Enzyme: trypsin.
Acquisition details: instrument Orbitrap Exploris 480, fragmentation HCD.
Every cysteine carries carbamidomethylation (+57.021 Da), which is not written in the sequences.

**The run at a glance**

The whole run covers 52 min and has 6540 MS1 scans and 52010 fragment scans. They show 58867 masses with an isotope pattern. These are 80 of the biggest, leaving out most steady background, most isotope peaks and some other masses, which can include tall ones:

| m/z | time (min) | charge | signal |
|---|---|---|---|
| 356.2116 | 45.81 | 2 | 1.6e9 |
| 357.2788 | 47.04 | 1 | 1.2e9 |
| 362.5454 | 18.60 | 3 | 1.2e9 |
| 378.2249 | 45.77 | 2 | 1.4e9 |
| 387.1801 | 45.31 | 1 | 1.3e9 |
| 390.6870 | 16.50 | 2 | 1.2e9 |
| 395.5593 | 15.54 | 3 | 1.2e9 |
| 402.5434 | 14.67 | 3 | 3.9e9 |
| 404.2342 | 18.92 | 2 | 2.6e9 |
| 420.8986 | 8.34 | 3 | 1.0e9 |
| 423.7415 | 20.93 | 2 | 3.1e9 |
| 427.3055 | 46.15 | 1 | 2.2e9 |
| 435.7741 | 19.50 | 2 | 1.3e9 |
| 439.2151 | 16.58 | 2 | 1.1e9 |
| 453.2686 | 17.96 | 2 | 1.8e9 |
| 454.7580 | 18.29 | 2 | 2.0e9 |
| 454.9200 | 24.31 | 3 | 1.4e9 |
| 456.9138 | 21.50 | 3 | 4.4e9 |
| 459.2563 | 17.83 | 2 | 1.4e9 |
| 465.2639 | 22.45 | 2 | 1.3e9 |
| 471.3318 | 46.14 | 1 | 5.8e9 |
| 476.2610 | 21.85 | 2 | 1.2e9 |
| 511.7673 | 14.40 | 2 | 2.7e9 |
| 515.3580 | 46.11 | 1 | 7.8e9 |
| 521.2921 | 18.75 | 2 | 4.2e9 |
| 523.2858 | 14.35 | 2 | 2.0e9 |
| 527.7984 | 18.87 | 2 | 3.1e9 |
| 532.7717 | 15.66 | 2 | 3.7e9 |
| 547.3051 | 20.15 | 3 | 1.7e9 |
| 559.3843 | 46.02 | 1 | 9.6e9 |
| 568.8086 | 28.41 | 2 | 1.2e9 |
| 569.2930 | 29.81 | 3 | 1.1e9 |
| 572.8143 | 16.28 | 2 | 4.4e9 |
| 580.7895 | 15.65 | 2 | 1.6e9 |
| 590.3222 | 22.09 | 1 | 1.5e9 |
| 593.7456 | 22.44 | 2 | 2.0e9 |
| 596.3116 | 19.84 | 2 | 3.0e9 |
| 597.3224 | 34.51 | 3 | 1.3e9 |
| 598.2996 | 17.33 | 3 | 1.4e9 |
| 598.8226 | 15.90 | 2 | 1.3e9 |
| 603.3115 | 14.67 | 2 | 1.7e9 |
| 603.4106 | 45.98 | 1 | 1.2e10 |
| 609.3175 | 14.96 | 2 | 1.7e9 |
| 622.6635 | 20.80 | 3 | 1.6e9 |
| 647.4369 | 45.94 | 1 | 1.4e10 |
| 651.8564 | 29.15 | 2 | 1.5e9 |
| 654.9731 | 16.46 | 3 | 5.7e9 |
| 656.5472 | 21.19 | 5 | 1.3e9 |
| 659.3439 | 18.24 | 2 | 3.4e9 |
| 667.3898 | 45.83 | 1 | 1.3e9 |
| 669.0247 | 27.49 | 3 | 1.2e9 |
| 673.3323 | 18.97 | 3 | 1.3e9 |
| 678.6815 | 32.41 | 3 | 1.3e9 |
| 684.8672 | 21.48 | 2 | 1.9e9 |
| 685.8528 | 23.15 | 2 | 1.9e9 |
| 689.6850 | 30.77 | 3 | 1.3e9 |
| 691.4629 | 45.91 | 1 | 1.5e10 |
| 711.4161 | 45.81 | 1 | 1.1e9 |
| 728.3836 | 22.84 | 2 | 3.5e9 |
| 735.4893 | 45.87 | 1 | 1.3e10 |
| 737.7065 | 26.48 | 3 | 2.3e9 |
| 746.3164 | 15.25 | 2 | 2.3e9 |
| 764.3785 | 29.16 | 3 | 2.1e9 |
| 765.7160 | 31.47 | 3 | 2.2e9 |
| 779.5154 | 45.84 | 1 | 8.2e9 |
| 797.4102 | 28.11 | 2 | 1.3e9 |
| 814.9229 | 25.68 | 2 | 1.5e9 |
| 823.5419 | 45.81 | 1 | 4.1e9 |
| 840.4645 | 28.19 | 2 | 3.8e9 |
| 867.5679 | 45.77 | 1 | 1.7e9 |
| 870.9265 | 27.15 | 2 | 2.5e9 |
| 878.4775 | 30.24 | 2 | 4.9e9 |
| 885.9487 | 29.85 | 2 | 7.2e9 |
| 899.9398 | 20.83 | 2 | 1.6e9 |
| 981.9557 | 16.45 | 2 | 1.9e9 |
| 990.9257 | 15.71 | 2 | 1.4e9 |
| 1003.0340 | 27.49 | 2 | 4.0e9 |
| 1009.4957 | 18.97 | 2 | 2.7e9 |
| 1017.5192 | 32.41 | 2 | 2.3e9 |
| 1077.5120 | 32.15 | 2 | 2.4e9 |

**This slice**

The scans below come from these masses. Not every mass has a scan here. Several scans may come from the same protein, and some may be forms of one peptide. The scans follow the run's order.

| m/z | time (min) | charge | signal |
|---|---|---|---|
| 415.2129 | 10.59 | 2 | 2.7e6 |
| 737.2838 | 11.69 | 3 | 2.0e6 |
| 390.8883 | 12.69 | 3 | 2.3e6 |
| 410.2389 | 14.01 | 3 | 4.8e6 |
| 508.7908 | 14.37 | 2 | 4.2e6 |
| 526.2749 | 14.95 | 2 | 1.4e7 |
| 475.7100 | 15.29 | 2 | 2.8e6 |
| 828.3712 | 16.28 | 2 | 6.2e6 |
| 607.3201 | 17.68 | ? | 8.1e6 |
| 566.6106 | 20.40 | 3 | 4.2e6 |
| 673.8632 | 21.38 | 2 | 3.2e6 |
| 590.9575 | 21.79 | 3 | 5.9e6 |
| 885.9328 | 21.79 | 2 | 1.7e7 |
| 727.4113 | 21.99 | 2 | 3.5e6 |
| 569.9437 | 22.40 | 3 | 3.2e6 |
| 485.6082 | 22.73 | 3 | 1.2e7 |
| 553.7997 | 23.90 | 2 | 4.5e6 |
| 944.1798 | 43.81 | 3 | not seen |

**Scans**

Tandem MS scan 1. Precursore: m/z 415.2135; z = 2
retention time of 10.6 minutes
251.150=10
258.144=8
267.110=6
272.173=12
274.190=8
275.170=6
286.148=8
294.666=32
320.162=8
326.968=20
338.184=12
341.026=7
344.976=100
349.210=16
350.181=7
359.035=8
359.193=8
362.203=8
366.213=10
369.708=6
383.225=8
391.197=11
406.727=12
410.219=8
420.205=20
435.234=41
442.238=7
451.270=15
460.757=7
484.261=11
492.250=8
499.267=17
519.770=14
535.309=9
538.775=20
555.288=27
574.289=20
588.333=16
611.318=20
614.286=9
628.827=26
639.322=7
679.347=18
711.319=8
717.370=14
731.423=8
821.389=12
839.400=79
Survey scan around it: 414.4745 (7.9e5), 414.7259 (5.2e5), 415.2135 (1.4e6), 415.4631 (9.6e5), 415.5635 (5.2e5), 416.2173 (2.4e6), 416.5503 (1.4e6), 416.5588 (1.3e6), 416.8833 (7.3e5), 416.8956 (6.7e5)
Annotated peaks:
- 258.14: b3
- 338.18: y2
- 492.25: b5
Possible sequences:
1. IGSYAYR (65%)

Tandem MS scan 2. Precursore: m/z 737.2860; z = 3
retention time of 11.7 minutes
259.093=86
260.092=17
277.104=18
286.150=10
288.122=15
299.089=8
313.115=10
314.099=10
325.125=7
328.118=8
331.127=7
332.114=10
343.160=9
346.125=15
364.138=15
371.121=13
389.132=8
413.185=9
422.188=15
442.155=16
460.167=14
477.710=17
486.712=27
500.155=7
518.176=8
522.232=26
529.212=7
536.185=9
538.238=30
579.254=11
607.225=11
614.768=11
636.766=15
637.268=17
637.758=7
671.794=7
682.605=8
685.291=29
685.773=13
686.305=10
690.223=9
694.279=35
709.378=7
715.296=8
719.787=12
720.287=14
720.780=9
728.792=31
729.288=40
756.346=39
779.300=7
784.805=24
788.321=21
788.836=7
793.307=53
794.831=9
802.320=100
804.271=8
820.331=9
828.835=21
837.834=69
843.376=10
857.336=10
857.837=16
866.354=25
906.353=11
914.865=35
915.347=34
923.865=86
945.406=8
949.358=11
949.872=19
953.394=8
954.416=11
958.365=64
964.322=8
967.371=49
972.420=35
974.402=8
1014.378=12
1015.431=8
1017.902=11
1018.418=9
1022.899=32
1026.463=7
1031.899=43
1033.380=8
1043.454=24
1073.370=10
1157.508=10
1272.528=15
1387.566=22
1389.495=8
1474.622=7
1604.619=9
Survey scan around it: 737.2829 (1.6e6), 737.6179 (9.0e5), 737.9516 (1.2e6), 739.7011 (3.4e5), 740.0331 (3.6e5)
Annotated peaks:
- 259.09: y2-H2O
- 277.10: y2
- 286.15: b2
- 288.12: int(ASE)
- 331.13: int(AGDS)
- 343.16: b5^2
- 346.13: y3-H2O
- 364.14: y3
- 389.13: int(GDSE)
- 413.19: b7-H2O^2
- 422.19: b7^2
- 477.71: b8-H2O^2
- 486.71: b8^2
- 518.18: y5-H2O
- 522.23: b9^2
- 536.19: y5
- 538.24: b4
- 579.25: b10^2
- 607.23: y6
- 636.77: b11^2
- 637.27: b11^2 M+1
- 685.77: b12-NH3^2
- 694.28: b12^2
- 728.79: b13-H2O^2
- 729.29: b13-NH3^2
- 756.35: b6
- 793.31: b14-H2O^2
- 802.32: b14^2
- 828.84: b15-H2O^2
- 837.83: b15^2
- 843.38: b7
- 857.34: b16-H2O^2
- 857.84: b16-NH3^2
- 866.35: b16^2
- 914.87: b17-H2O^2
- 915.35: b17-NH3^2
- 923.87: b17^2
- 954.42: b8-H2O
- 958.37: b18-H2O^2
- 967.37: b18^2
- 972.42: b8
- 1022.90: b19-H2O^2
- 1031.90: b19^2
- 1043.45: b9
- 1157.51: b10
- 1272.53: b11
- 1387.57: b12
Possible sequences:
1. ERHDFASEANDDSEAGDSEE (99%)

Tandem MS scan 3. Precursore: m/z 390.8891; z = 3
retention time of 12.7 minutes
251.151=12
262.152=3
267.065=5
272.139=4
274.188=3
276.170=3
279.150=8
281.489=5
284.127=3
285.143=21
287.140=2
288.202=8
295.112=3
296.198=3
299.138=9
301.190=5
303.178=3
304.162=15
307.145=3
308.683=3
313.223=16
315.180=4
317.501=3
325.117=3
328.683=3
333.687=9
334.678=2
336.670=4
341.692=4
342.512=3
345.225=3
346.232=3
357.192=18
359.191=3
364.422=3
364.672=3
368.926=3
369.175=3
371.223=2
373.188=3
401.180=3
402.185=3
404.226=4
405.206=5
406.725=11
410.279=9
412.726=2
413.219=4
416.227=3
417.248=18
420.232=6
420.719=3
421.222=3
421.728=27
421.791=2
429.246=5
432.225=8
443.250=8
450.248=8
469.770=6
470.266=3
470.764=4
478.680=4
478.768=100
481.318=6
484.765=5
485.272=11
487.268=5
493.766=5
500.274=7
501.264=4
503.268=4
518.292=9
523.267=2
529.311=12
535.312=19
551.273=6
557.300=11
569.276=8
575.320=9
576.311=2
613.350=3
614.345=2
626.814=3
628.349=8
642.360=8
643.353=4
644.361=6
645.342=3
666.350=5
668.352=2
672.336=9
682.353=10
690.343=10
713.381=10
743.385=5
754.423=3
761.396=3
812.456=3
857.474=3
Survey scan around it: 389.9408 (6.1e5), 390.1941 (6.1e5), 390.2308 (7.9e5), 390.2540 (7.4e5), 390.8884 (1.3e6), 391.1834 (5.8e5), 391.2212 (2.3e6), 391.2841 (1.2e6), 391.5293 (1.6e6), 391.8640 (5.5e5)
Annotated peaks: nothing assigned
Possible sequences: no confident match

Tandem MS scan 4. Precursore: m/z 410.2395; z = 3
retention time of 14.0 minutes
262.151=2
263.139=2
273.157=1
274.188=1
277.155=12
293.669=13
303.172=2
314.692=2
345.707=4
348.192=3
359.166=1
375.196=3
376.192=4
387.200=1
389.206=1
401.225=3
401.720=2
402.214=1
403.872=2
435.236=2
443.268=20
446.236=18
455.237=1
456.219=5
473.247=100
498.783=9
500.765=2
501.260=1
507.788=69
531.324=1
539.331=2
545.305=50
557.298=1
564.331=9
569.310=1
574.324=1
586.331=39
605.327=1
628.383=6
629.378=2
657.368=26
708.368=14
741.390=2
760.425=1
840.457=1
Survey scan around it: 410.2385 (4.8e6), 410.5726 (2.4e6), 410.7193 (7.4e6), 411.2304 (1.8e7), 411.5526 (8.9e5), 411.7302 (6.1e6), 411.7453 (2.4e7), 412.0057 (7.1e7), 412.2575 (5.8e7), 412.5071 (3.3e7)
Annotated peaks:
- 274.19: y2
- 314.69: y6^2
- 387.20: int(ETR)
- 443.27: y8^2
- 498.78: y9-H2O^2
- 507.79: y9^2
- 531.32: y5
- 564.33: y10^2
- 628.38: y6
Possible sequences:
1. TIETRPGSIVR (99%)
Likely co-fragmented peptide: YALPNSR [z=2] - y2 262.15, b3 348.19, y3 376.19, y4 473.25, y5 586.33, y6 657.37

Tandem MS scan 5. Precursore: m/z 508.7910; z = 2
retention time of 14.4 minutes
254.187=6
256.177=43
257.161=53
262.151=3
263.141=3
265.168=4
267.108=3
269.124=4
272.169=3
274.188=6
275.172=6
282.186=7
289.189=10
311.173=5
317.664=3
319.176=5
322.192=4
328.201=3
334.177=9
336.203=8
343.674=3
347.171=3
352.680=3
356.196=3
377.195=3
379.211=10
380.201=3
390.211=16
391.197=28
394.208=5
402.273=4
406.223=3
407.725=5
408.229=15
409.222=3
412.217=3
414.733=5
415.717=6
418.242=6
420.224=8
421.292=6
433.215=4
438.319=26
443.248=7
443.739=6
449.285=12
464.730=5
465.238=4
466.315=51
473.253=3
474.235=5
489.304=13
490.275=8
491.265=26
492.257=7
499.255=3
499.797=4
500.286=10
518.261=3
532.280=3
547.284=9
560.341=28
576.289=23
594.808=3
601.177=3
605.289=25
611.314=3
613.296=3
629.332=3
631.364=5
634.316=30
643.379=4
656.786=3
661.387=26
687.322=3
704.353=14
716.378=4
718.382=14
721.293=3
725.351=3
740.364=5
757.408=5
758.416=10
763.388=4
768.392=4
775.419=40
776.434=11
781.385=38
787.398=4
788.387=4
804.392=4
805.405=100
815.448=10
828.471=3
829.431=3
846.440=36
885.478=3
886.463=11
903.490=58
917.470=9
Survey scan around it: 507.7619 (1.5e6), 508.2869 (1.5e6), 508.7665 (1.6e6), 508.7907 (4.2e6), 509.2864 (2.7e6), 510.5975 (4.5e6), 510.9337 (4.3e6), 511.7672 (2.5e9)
Annotated peaks:
- 289.19: y3
- 322.19: y7-H2O^2
- 328.20: a4
- 356.20: b4
- 379.21: y8-H2O^2
- 402.27: y4
- 414.73: y9-H2O^2
- 443.25: y10-H2O^2
- 443.74: y10-NH3^2
- 489.30: y5
- 500.29: parent-NH3^2
- 560.34: y6
- 643.38: y7-H2O
- 661.39: y7
- 757.41: y8-H2O
- 758.42: y8-NH3
- 775.42: y8
- 828.47: y9-H2O
- 829.43: y9-NH3
- 885.48: y10-H2O
- 886.46: y10-NH3
- 903.49: y10
Possible sequences:
1. LGANTASLAAK (99%)

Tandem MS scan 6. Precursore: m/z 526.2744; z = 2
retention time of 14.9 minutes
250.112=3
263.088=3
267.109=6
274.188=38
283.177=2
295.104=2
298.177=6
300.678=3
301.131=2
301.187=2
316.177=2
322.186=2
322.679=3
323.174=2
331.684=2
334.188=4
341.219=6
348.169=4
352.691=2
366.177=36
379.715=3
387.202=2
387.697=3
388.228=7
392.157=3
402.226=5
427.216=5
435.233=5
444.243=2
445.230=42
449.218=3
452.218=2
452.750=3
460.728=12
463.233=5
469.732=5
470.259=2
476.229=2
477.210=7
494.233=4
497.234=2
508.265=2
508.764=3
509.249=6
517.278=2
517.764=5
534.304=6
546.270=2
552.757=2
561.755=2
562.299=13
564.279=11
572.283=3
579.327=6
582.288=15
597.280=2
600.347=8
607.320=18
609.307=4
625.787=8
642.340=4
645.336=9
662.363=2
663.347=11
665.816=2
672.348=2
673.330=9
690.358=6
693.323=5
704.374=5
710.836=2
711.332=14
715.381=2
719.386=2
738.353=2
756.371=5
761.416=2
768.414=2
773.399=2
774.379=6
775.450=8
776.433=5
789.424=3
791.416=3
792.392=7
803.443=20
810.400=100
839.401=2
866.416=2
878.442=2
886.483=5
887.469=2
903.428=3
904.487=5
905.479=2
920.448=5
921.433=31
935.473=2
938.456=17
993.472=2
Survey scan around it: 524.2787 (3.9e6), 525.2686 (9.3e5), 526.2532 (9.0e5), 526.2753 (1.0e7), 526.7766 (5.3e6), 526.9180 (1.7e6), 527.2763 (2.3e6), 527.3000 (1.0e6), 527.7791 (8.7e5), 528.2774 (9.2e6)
Annotated peaks:
- 267.11: int(EH)
- 298.18: int(PVT)
- 334.19: int(HPV)
- 341.22: b3
- 348.17: int(VEH-H2O)
- 352.69: b6^2
- 366.18: int(VEH)
- 402.23: b7^2
- 427.22: y4-H2O
- 435.23: int(HPVT)
- 445.23: y4
- 452.75: b8^2
- 460.73: y8-H2O^2
- 463.23: int(VEHP)
- 469.73: y8^2
- 470.26: b4
- 494.23: int(QVEH)
- 517.76: parent-NH3^2
- 564.28: y5-H2O
- 579.33: a5
- 582.29: y5
- 607.32: b5
- 693.32: y6-H2O
- 704.37: b6
- 711.33: y6
- 775.45: a7
- 792.39: y7-H2O
- 803.44: b7
- 810.40: y7
- 886.48: b8-H2O
- 887.47: b8-NH3
- 904.49: b8
- 920.45: y8-H2O
- 921.43: y8-NH3
- 938.46: y8
Possible sequences:
1. LQVEHPVTE (80%)
2. IQVEHPVTE (20%)
The I/L forms fit the peaks equally well.
Protein: Propionyl-CoA carboxylase, alpha subunit (pccA, Q1DDA2)

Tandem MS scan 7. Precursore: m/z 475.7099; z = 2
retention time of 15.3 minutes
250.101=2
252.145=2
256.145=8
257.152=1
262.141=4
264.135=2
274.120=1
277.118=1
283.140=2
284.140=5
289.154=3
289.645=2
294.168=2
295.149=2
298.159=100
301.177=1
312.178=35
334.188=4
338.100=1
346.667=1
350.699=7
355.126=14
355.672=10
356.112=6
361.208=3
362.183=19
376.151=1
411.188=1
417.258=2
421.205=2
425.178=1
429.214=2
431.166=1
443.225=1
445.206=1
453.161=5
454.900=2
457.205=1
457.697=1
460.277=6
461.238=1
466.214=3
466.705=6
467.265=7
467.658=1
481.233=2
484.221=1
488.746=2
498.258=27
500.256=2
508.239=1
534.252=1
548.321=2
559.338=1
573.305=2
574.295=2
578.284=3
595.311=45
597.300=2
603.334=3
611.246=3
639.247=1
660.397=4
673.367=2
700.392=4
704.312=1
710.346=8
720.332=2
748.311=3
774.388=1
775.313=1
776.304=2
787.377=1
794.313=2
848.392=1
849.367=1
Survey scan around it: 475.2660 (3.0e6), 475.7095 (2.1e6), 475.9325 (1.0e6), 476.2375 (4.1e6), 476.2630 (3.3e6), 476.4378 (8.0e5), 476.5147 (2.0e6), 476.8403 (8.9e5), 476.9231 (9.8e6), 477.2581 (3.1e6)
Annotated peaks: nothing assigned
Possible sequences: no peptide assigned

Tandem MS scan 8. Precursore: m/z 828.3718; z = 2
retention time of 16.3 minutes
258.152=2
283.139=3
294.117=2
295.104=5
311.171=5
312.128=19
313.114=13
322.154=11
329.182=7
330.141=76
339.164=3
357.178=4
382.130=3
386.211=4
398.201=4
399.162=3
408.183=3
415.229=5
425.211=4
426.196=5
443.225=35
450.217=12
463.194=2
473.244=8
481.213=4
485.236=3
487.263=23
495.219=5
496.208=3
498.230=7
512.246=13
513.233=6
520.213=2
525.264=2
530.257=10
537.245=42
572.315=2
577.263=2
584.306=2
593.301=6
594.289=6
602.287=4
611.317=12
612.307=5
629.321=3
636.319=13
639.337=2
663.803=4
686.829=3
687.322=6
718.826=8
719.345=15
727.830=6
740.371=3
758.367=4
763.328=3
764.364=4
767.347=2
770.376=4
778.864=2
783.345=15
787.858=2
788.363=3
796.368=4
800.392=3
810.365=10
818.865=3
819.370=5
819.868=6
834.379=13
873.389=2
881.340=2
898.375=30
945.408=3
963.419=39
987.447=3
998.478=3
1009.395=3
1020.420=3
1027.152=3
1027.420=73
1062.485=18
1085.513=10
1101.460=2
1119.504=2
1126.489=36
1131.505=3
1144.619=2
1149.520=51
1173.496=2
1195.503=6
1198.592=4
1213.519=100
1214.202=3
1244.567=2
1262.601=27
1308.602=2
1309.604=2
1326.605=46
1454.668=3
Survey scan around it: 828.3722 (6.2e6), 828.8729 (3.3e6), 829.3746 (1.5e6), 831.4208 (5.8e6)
Annotated peaks:
- 311.17: int(SQL-H2O)
- 312.13: b3-H2O
- 313.11: b3-NH3
- 322.15: y2
- 329.18: int(SQL)
- 330.14: b3
- 415.23: a4
- 425.21: b4-H2O
- 426.20: b4-NH3
- 443.23: b4
- 450.22: y3
- 473.24: y4-CH4SO
- 512.25: b5-H2O
- 513.23: b5-NH3
- 520.21: y4-NH3
- 530.26: b5
- 537.25: y4
- 572.32: y5-CH4SO
- 611.32: b6-H2O
- 629.32: b6
- 636.32: y5
- 663.80: y11^2
- 718.83: y12-H2O^2
- 727.83: y12^2
- 758.37: b7
- 783.35: y6
- 796.37: parent-CH4SO^2
- 819.37: parent-H2O^2
- 819.87: parent-NH3^2
- 834.38: y7-CH4SO
- 873.39: b8
- 881.34: y7-NH3
- 898.38: y7
- 963.42: y8-CH4SO
- 1009.40: y8-H2O
- 1020.42: b9
- 1027.42: y8
- 1062.49: y9-CH4SO
- 1119.50: b10
- 1126.49: y9
- 1149.52: y10-CH4SO
- 1195.50: y10-H2O
- 1213.52: y10
- 1262.60: y11-CH4SO
- 1308.60: y11-H2O
- 1309.60: y11-H2O M+1
- 1326.61: y11
- 1454.67: y12
Possible sequences:
1. NSQLSVEDM(ox)VSQM(ox)R (99%)

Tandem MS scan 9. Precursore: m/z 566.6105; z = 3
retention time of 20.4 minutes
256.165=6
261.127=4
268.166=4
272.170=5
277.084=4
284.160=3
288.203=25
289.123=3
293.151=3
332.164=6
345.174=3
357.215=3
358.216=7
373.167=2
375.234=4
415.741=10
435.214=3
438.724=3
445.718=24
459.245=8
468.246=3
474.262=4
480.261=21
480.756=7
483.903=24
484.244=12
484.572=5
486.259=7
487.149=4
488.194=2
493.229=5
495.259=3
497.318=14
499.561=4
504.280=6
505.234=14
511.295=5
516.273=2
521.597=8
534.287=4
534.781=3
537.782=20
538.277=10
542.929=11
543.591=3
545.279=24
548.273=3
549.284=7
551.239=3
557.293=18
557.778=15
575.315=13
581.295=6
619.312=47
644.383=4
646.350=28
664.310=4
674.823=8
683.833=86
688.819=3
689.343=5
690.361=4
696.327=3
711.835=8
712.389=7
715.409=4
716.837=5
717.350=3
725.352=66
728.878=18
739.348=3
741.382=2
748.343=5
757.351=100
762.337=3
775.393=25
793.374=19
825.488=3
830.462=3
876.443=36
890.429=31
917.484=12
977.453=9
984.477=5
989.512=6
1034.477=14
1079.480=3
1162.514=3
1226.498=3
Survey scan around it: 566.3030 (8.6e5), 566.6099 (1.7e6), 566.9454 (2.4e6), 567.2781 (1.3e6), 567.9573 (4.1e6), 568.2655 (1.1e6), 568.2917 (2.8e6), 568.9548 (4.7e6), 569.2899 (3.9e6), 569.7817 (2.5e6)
Annotated peaks:
- 268.17: b3-CH4SO
- 288.20: y2
- 332.16: b3
- 415.74: y7^2
- 474.26: y4
- 480.26: y8^2
- 505.23: y12^3
- 537.78: y9^2
- 542.93: y13^3
- 545.28: parent-CH4SO^3
- 619.31: y10^2
- 674.82: y11-H2O^2
- 683.83: y11^2
- 725.35: y12-CH4SO^2
- 748.34: y12-H2O^2
- 757.35: y12^2
Possible sequences:
1. ALM(ox)EYDESLRGELR (99%)

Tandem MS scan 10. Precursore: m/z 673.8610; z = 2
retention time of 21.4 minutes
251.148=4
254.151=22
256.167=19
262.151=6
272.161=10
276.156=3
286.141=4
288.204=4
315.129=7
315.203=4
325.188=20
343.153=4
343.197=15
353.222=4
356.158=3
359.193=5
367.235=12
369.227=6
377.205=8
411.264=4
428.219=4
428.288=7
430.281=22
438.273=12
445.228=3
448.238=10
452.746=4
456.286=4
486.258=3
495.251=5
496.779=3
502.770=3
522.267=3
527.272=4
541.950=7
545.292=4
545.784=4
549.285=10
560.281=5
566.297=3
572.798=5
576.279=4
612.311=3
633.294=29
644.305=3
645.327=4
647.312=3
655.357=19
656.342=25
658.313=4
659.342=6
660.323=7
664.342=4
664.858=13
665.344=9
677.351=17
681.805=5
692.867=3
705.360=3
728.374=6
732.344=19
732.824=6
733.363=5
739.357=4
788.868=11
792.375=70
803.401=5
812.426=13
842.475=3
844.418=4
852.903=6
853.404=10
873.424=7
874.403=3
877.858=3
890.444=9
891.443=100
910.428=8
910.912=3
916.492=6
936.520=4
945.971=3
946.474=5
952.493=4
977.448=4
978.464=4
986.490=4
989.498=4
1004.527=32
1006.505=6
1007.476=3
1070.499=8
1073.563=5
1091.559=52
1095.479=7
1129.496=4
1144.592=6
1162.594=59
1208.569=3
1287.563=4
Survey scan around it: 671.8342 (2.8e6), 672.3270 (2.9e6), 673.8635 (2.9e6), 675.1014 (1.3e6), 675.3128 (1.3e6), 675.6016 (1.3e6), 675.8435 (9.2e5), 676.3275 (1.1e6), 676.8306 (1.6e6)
Annotated peaks:
- 254.15: int(LAS-H2O)
- 256.17: b3
- 272.16: int(LAS)
- 315.20: a4
- 325.19: b4-H2O
- 343.20: b4
- 359.19: y3-H2O
- 377.21: y3
- 428.29: a5
- 438.27: b5-H2O
- 448.24: y4
- 456.29: b5
- 502.77: y9^2
- 549.29: y5
- 572.80: y11-H2O^2
- 659.34: y6-H2O
- 660.32: y6-NH3
- 664.86: parent-H2O^2
- 665.34: parent-NH3^2
- 677.35: y6
- 792.38: y7
- 873.42: y8-H2O
- 874.40: y8-NH3
- 891.44: y8
- 1004.53: y9
- 1073.56: y10-H2O
- 1091.56: y10
- 1144.59: y11-H2O
- 1162.59: y11
Possible sequences:
1. ALASLVDQTAETK (99%)

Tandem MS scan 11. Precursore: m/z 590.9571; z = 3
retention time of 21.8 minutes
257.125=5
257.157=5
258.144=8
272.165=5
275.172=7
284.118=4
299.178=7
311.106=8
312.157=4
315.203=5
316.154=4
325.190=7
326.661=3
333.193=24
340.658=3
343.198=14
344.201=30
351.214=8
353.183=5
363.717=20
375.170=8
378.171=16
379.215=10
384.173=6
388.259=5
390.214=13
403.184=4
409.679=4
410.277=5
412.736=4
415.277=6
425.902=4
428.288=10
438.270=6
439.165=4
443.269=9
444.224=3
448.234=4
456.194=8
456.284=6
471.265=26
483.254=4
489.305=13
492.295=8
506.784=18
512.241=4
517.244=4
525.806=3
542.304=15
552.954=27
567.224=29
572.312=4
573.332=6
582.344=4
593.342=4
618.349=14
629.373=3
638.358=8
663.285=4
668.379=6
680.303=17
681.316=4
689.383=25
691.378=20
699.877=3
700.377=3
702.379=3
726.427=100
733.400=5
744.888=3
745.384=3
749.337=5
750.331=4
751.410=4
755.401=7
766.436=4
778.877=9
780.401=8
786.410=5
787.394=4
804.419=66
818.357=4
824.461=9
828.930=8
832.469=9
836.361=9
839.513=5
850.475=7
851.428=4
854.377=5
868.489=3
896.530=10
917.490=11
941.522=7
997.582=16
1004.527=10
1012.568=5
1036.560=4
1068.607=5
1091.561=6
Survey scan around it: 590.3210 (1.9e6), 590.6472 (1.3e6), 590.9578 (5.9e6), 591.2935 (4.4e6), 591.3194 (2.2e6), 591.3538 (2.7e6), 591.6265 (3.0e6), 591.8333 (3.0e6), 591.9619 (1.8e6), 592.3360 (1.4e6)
Annotated peaks:
- 258.14: y2-NH3
- 275.17: y2
- 311.11: b2
- 375.17: b3-CH4SO
- 388.26: y3
- 403.18: int(SSLD)
- 439.17: b3
- 489.31: y4
- 517.24: int(M(ox)QQL)
- 567.22: b4
- 618.35: y5
- 663.29: b5-NH3
- 680.30: b5
- 689.38: y6
- 749.34: b6-H2O
- 786.41: y7-H2O
- 787.39: y7-NH3
- 804.42: y7
- 836.36: b7-H2O
- 854.38: b7
- 917.49: y8
- 1004.53: y9
- 1091.56: y10
Possible sequences:
1. YM(ox)QQLSSLDAETLQK (99%)
Likely co-fragmented peptide: IATGLPVAQGVR [z=2] - b4 343.20, b5 456.28, y6 629.37, y7 726.43, y8 839.51, y9 896.53, y10 997.58

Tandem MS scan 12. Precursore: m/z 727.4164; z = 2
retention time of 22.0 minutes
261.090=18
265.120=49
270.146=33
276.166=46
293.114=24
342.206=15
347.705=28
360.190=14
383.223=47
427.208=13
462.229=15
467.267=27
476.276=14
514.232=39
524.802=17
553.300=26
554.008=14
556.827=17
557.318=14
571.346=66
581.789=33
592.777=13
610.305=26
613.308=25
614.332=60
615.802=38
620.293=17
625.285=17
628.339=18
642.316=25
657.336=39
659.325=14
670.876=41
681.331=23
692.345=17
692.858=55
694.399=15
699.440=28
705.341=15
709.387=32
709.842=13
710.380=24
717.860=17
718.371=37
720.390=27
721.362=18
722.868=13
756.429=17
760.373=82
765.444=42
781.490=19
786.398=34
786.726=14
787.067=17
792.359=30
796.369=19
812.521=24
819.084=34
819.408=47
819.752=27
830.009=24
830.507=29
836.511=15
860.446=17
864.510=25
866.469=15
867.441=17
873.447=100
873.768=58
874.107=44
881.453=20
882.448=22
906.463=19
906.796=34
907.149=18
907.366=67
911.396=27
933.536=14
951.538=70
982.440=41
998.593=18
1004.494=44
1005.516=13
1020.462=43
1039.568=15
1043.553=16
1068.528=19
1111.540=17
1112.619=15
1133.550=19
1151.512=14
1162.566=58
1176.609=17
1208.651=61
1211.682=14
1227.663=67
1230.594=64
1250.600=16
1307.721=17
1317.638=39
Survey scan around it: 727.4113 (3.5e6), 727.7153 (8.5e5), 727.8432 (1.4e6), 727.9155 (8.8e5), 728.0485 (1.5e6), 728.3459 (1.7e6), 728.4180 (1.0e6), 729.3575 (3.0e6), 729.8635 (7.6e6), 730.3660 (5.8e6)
Annotated peaks:
- 342.21: b3
- 556.83: y10^2
- 571.35: y5
- 614.33: y11^2
- 625.29: b6-NH3
- 642.32: b6
- 670.88: y12^2
- 699.44: y6
- 812.52: y7
- 866.47: b8-NH3
- 998.59: y9
- 1112.62: y10
- 1208.65: b11
- 1227.66: y11
- 1307.72: b12
Possible sequences:
1. ILDNGEIKPLDVK (99%)

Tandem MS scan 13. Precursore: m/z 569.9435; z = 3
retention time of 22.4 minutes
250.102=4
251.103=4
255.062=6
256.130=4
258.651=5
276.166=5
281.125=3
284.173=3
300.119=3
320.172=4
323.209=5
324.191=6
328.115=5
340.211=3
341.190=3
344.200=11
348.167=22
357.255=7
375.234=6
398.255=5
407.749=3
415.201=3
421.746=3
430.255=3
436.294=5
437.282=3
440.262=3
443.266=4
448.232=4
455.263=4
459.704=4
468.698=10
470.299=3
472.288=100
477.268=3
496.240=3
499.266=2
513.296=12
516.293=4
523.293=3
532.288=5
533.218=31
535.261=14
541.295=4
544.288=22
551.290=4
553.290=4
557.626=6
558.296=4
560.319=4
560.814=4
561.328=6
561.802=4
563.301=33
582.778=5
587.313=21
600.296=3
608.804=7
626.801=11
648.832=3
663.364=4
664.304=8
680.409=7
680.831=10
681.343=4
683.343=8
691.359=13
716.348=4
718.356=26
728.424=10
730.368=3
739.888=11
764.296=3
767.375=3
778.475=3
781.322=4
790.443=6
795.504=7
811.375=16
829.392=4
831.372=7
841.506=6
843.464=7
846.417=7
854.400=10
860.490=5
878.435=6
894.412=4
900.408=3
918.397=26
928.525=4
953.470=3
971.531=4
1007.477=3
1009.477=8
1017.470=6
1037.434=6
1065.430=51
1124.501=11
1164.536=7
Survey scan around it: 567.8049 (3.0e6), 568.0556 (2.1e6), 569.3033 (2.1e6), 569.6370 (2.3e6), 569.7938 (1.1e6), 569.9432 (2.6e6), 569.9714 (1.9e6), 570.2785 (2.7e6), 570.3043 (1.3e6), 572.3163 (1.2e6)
Annotated peaks:
- 284.17: y2
- 320.17: a3
- 341.19: y3
- 348.17: b3
- 440.26: y4
- 459.70: y8^2
- 516.29: a5
- 544.29: b5
- 582.78: y10^2
- 648.83: y12-CH4SO^2
- 663.36: a6
- 680.83: y12^2
- 691.36: b6
- 716.35: y6
- 730.37: y13^2
- 767.38: y7-CH4SO
- 831.37: y7
- 854.40: y8-CH4SO
- 918.40: y8
- 953.47: y9-CH4SO
- 1017.47: y9
- 1164.54: y10
Possible sequences:
1. (pyro)-QHVPVFVSDEM(ox)VGHK (99%)
Likely co-fragmented peptide: QVLLKDYQMDPVTR [z=3] - y2 276.17, y3 375.23, y4 472.29, y5 587.31, y6 718.36, y7 846.42, b7 860.49, y8 1009.48, y9 1124.50

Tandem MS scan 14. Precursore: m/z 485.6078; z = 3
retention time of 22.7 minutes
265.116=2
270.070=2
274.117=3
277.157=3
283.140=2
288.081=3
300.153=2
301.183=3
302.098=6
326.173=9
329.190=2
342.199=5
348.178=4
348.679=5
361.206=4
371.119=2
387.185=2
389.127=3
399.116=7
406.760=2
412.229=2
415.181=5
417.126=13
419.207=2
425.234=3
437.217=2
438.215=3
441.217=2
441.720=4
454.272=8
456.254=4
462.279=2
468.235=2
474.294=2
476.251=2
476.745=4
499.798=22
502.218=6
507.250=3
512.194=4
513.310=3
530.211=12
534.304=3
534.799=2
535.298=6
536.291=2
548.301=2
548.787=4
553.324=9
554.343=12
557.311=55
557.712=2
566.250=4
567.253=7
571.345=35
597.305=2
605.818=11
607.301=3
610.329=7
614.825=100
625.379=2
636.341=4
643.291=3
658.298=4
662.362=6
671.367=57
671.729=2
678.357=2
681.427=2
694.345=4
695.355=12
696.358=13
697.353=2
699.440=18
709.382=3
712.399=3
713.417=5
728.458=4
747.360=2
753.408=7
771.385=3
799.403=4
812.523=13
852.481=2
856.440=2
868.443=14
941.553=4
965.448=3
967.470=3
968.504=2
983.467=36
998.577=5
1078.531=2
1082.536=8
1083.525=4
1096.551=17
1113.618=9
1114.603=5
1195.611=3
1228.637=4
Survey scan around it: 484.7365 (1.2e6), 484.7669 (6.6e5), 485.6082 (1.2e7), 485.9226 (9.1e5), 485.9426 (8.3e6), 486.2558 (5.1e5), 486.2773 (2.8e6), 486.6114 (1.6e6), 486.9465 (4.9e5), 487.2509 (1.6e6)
Relative to scan 12, this peptide measures about 0.98 Da heavier. Recurring here: scan 12's b3, y5, y6, y7 and y9. Shifted by that mass, divided by the ion's charge: that scan's b6 to 643.29, y10 to 1113.62, y10^2 to 557.31, y11 to 1228.64, y11^2 to 614.83.
Annotated peaks:
- 288.08: int(DN(deam)G)
- 300.15: int(GEI)
- 302.10: int(N(deam)GE)
- 326.17: int(PLD)
- 342.20: b3
- 361.21: y3
- 406.76: y7^2
- 415.18: int(N(deam)GEI)
- 417.13: int(DN(deam)GE)
- 462.28: y8-H2O^2
- 474.29: y4
- 499.80: y9^2
- 548.30: y10-H2O^2
- 548.79: y10-NH3^2
- 553.32: y5-H2O
- 557.31: y10^2
- 571.35: y5
- 605.82: y11-H2O^2
- 614.83: y11^2
- 643.29: b6
- 662.36: y12-H2O^2
- 671.37: y12^2
- 681.43: y6-H2O
- 699.44: y6
- 812.52: y7
- 941.55: y8
- 998.58: y9
- 1113.62: y10
- 1228.64: y11
Possible sequences:
1. ILDN(deam)GEIKPLDVK (99%)

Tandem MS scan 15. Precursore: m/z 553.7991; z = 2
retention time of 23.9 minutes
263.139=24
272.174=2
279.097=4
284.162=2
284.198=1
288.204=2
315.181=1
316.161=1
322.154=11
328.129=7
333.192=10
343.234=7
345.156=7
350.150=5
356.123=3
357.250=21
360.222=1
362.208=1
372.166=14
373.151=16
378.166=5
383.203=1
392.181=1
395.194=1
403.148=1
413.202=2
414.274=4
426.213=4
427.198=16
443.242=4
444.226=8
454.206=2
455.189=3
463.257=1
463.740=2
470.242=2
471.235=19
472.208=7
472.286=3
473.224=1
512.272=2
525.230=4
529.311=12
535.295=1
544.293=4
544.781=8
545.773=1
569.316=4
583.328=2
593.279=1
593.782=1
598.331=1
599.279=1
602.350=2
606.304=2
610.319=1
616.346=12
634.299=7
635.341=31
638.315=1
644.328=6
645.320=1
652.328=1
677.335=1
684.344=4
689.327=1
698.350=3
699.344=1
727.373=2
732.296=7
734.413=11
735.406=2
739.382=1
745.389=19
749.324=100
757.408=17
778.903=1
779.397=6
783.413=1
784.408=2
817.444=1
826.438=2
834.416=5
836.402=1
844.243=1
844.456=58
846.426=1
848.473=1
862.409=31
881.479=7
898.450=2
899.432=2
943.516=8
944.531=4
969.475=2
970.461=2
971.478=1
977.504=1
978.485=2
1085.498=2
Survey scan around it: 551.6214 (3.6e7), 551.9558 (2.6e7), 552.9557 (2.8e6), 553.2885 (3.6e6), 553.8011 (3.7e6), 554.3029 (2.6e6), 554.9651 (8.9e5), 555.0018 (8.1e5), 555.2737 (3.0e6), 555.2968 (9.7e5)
Annotated peaks:
- 263.14: b2
- 362.21: b3
- 463.26: y8-H2O^2
- 544.78: parent-H2O^2
- 598.33: y5-H2O
- 616.35: y5
- 727.37: y6-H2O
- 745.39: y6
- 826.44: y7-H2O
- 844.46: y7
- 943.52: y8
Possible sequences:
1. YVVEGDLRR (75%)

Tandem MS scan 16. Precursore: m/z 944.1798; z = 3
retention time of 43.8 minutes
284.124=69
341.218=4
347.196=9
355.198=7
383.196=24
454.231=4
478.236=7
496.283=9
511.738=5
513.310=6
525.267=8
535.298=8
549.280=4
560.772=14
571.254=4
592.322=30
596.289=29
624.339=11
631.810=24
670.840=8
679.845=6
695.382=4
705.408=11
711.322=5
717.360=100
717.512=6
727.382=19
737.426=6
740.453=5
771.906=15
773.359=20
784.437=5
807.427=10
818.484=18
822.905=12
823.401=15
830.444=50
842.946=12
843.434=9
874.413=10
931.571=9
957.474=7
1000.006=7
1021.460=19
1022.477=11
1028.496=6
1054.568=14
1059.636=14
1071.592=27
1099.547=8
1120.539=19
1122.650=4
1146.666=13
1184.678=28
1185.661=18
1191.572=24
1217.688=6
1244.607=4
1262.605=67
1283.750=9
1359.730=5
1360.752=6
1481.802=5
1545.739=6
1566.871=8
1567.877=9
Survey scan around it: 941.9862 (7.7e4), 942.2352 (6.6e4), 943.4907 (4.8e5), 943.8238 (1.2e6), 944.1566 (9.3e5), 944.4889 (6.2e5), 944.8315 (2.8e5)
Annotated peaks:
- 513.31: b6
- 535.30: y4
- 592.32: y5
- 705.41: y6
- 818.48: y7
- 931.57: y8
- 1059.64: y10
- 1146.67: y11
- 1217.69: y12
Possible sequences:
1. IVGSGVGGITETDATLAAASGAIILGFNVR (90%)

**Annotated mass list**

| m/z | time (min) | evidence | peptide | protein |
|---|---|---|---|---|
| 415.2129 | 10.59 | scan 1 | IGSYAYR (uncertain) | - |
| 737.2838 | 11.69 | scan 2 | ERHDFASEANDDSEAGDSEE | - |
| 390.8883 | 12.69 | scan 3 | not assigned | - |
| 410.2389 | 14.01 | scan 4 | TIETRPGSIVR | - |
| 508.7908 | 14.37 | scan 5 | LGANTASLAAK | - |
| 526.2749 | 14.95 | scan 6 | LQVEHPVTE (I or L uncertain) | pccA |
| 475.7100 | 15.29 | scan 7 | not assigned | - |
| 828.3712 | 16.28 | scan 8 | NSQLSVEDM(ox)VSQM(ox)R | - |
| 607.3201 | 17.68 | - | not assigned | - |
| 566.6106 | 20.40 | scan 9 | ALM(ox)EYDESLRGELR | - |
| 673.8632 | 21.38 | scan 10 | ALASLVDQTAETK | - |
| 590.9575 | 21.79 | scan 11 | YM(ox)QQLSSLDAETLQK | - |
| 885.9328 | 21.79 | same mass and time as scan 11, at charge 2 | YM(ox)QQLSSLDAETLQK | - |
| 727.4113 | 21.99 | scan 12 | ILDNGEIKPLDVK | - |
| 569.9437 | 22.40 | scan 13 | (pyro)-QHVPVFVSDEM(ox)VGHK | - |
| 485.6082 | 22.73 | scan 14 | ILDN(deam)GEIKPLDVK | - |
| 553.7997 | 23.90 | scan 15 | YVVEGDLRR (uncertain) | - |
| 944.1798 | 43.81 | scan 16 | IVGSGVGGITETDATLAAASGAIILGFNVR | - |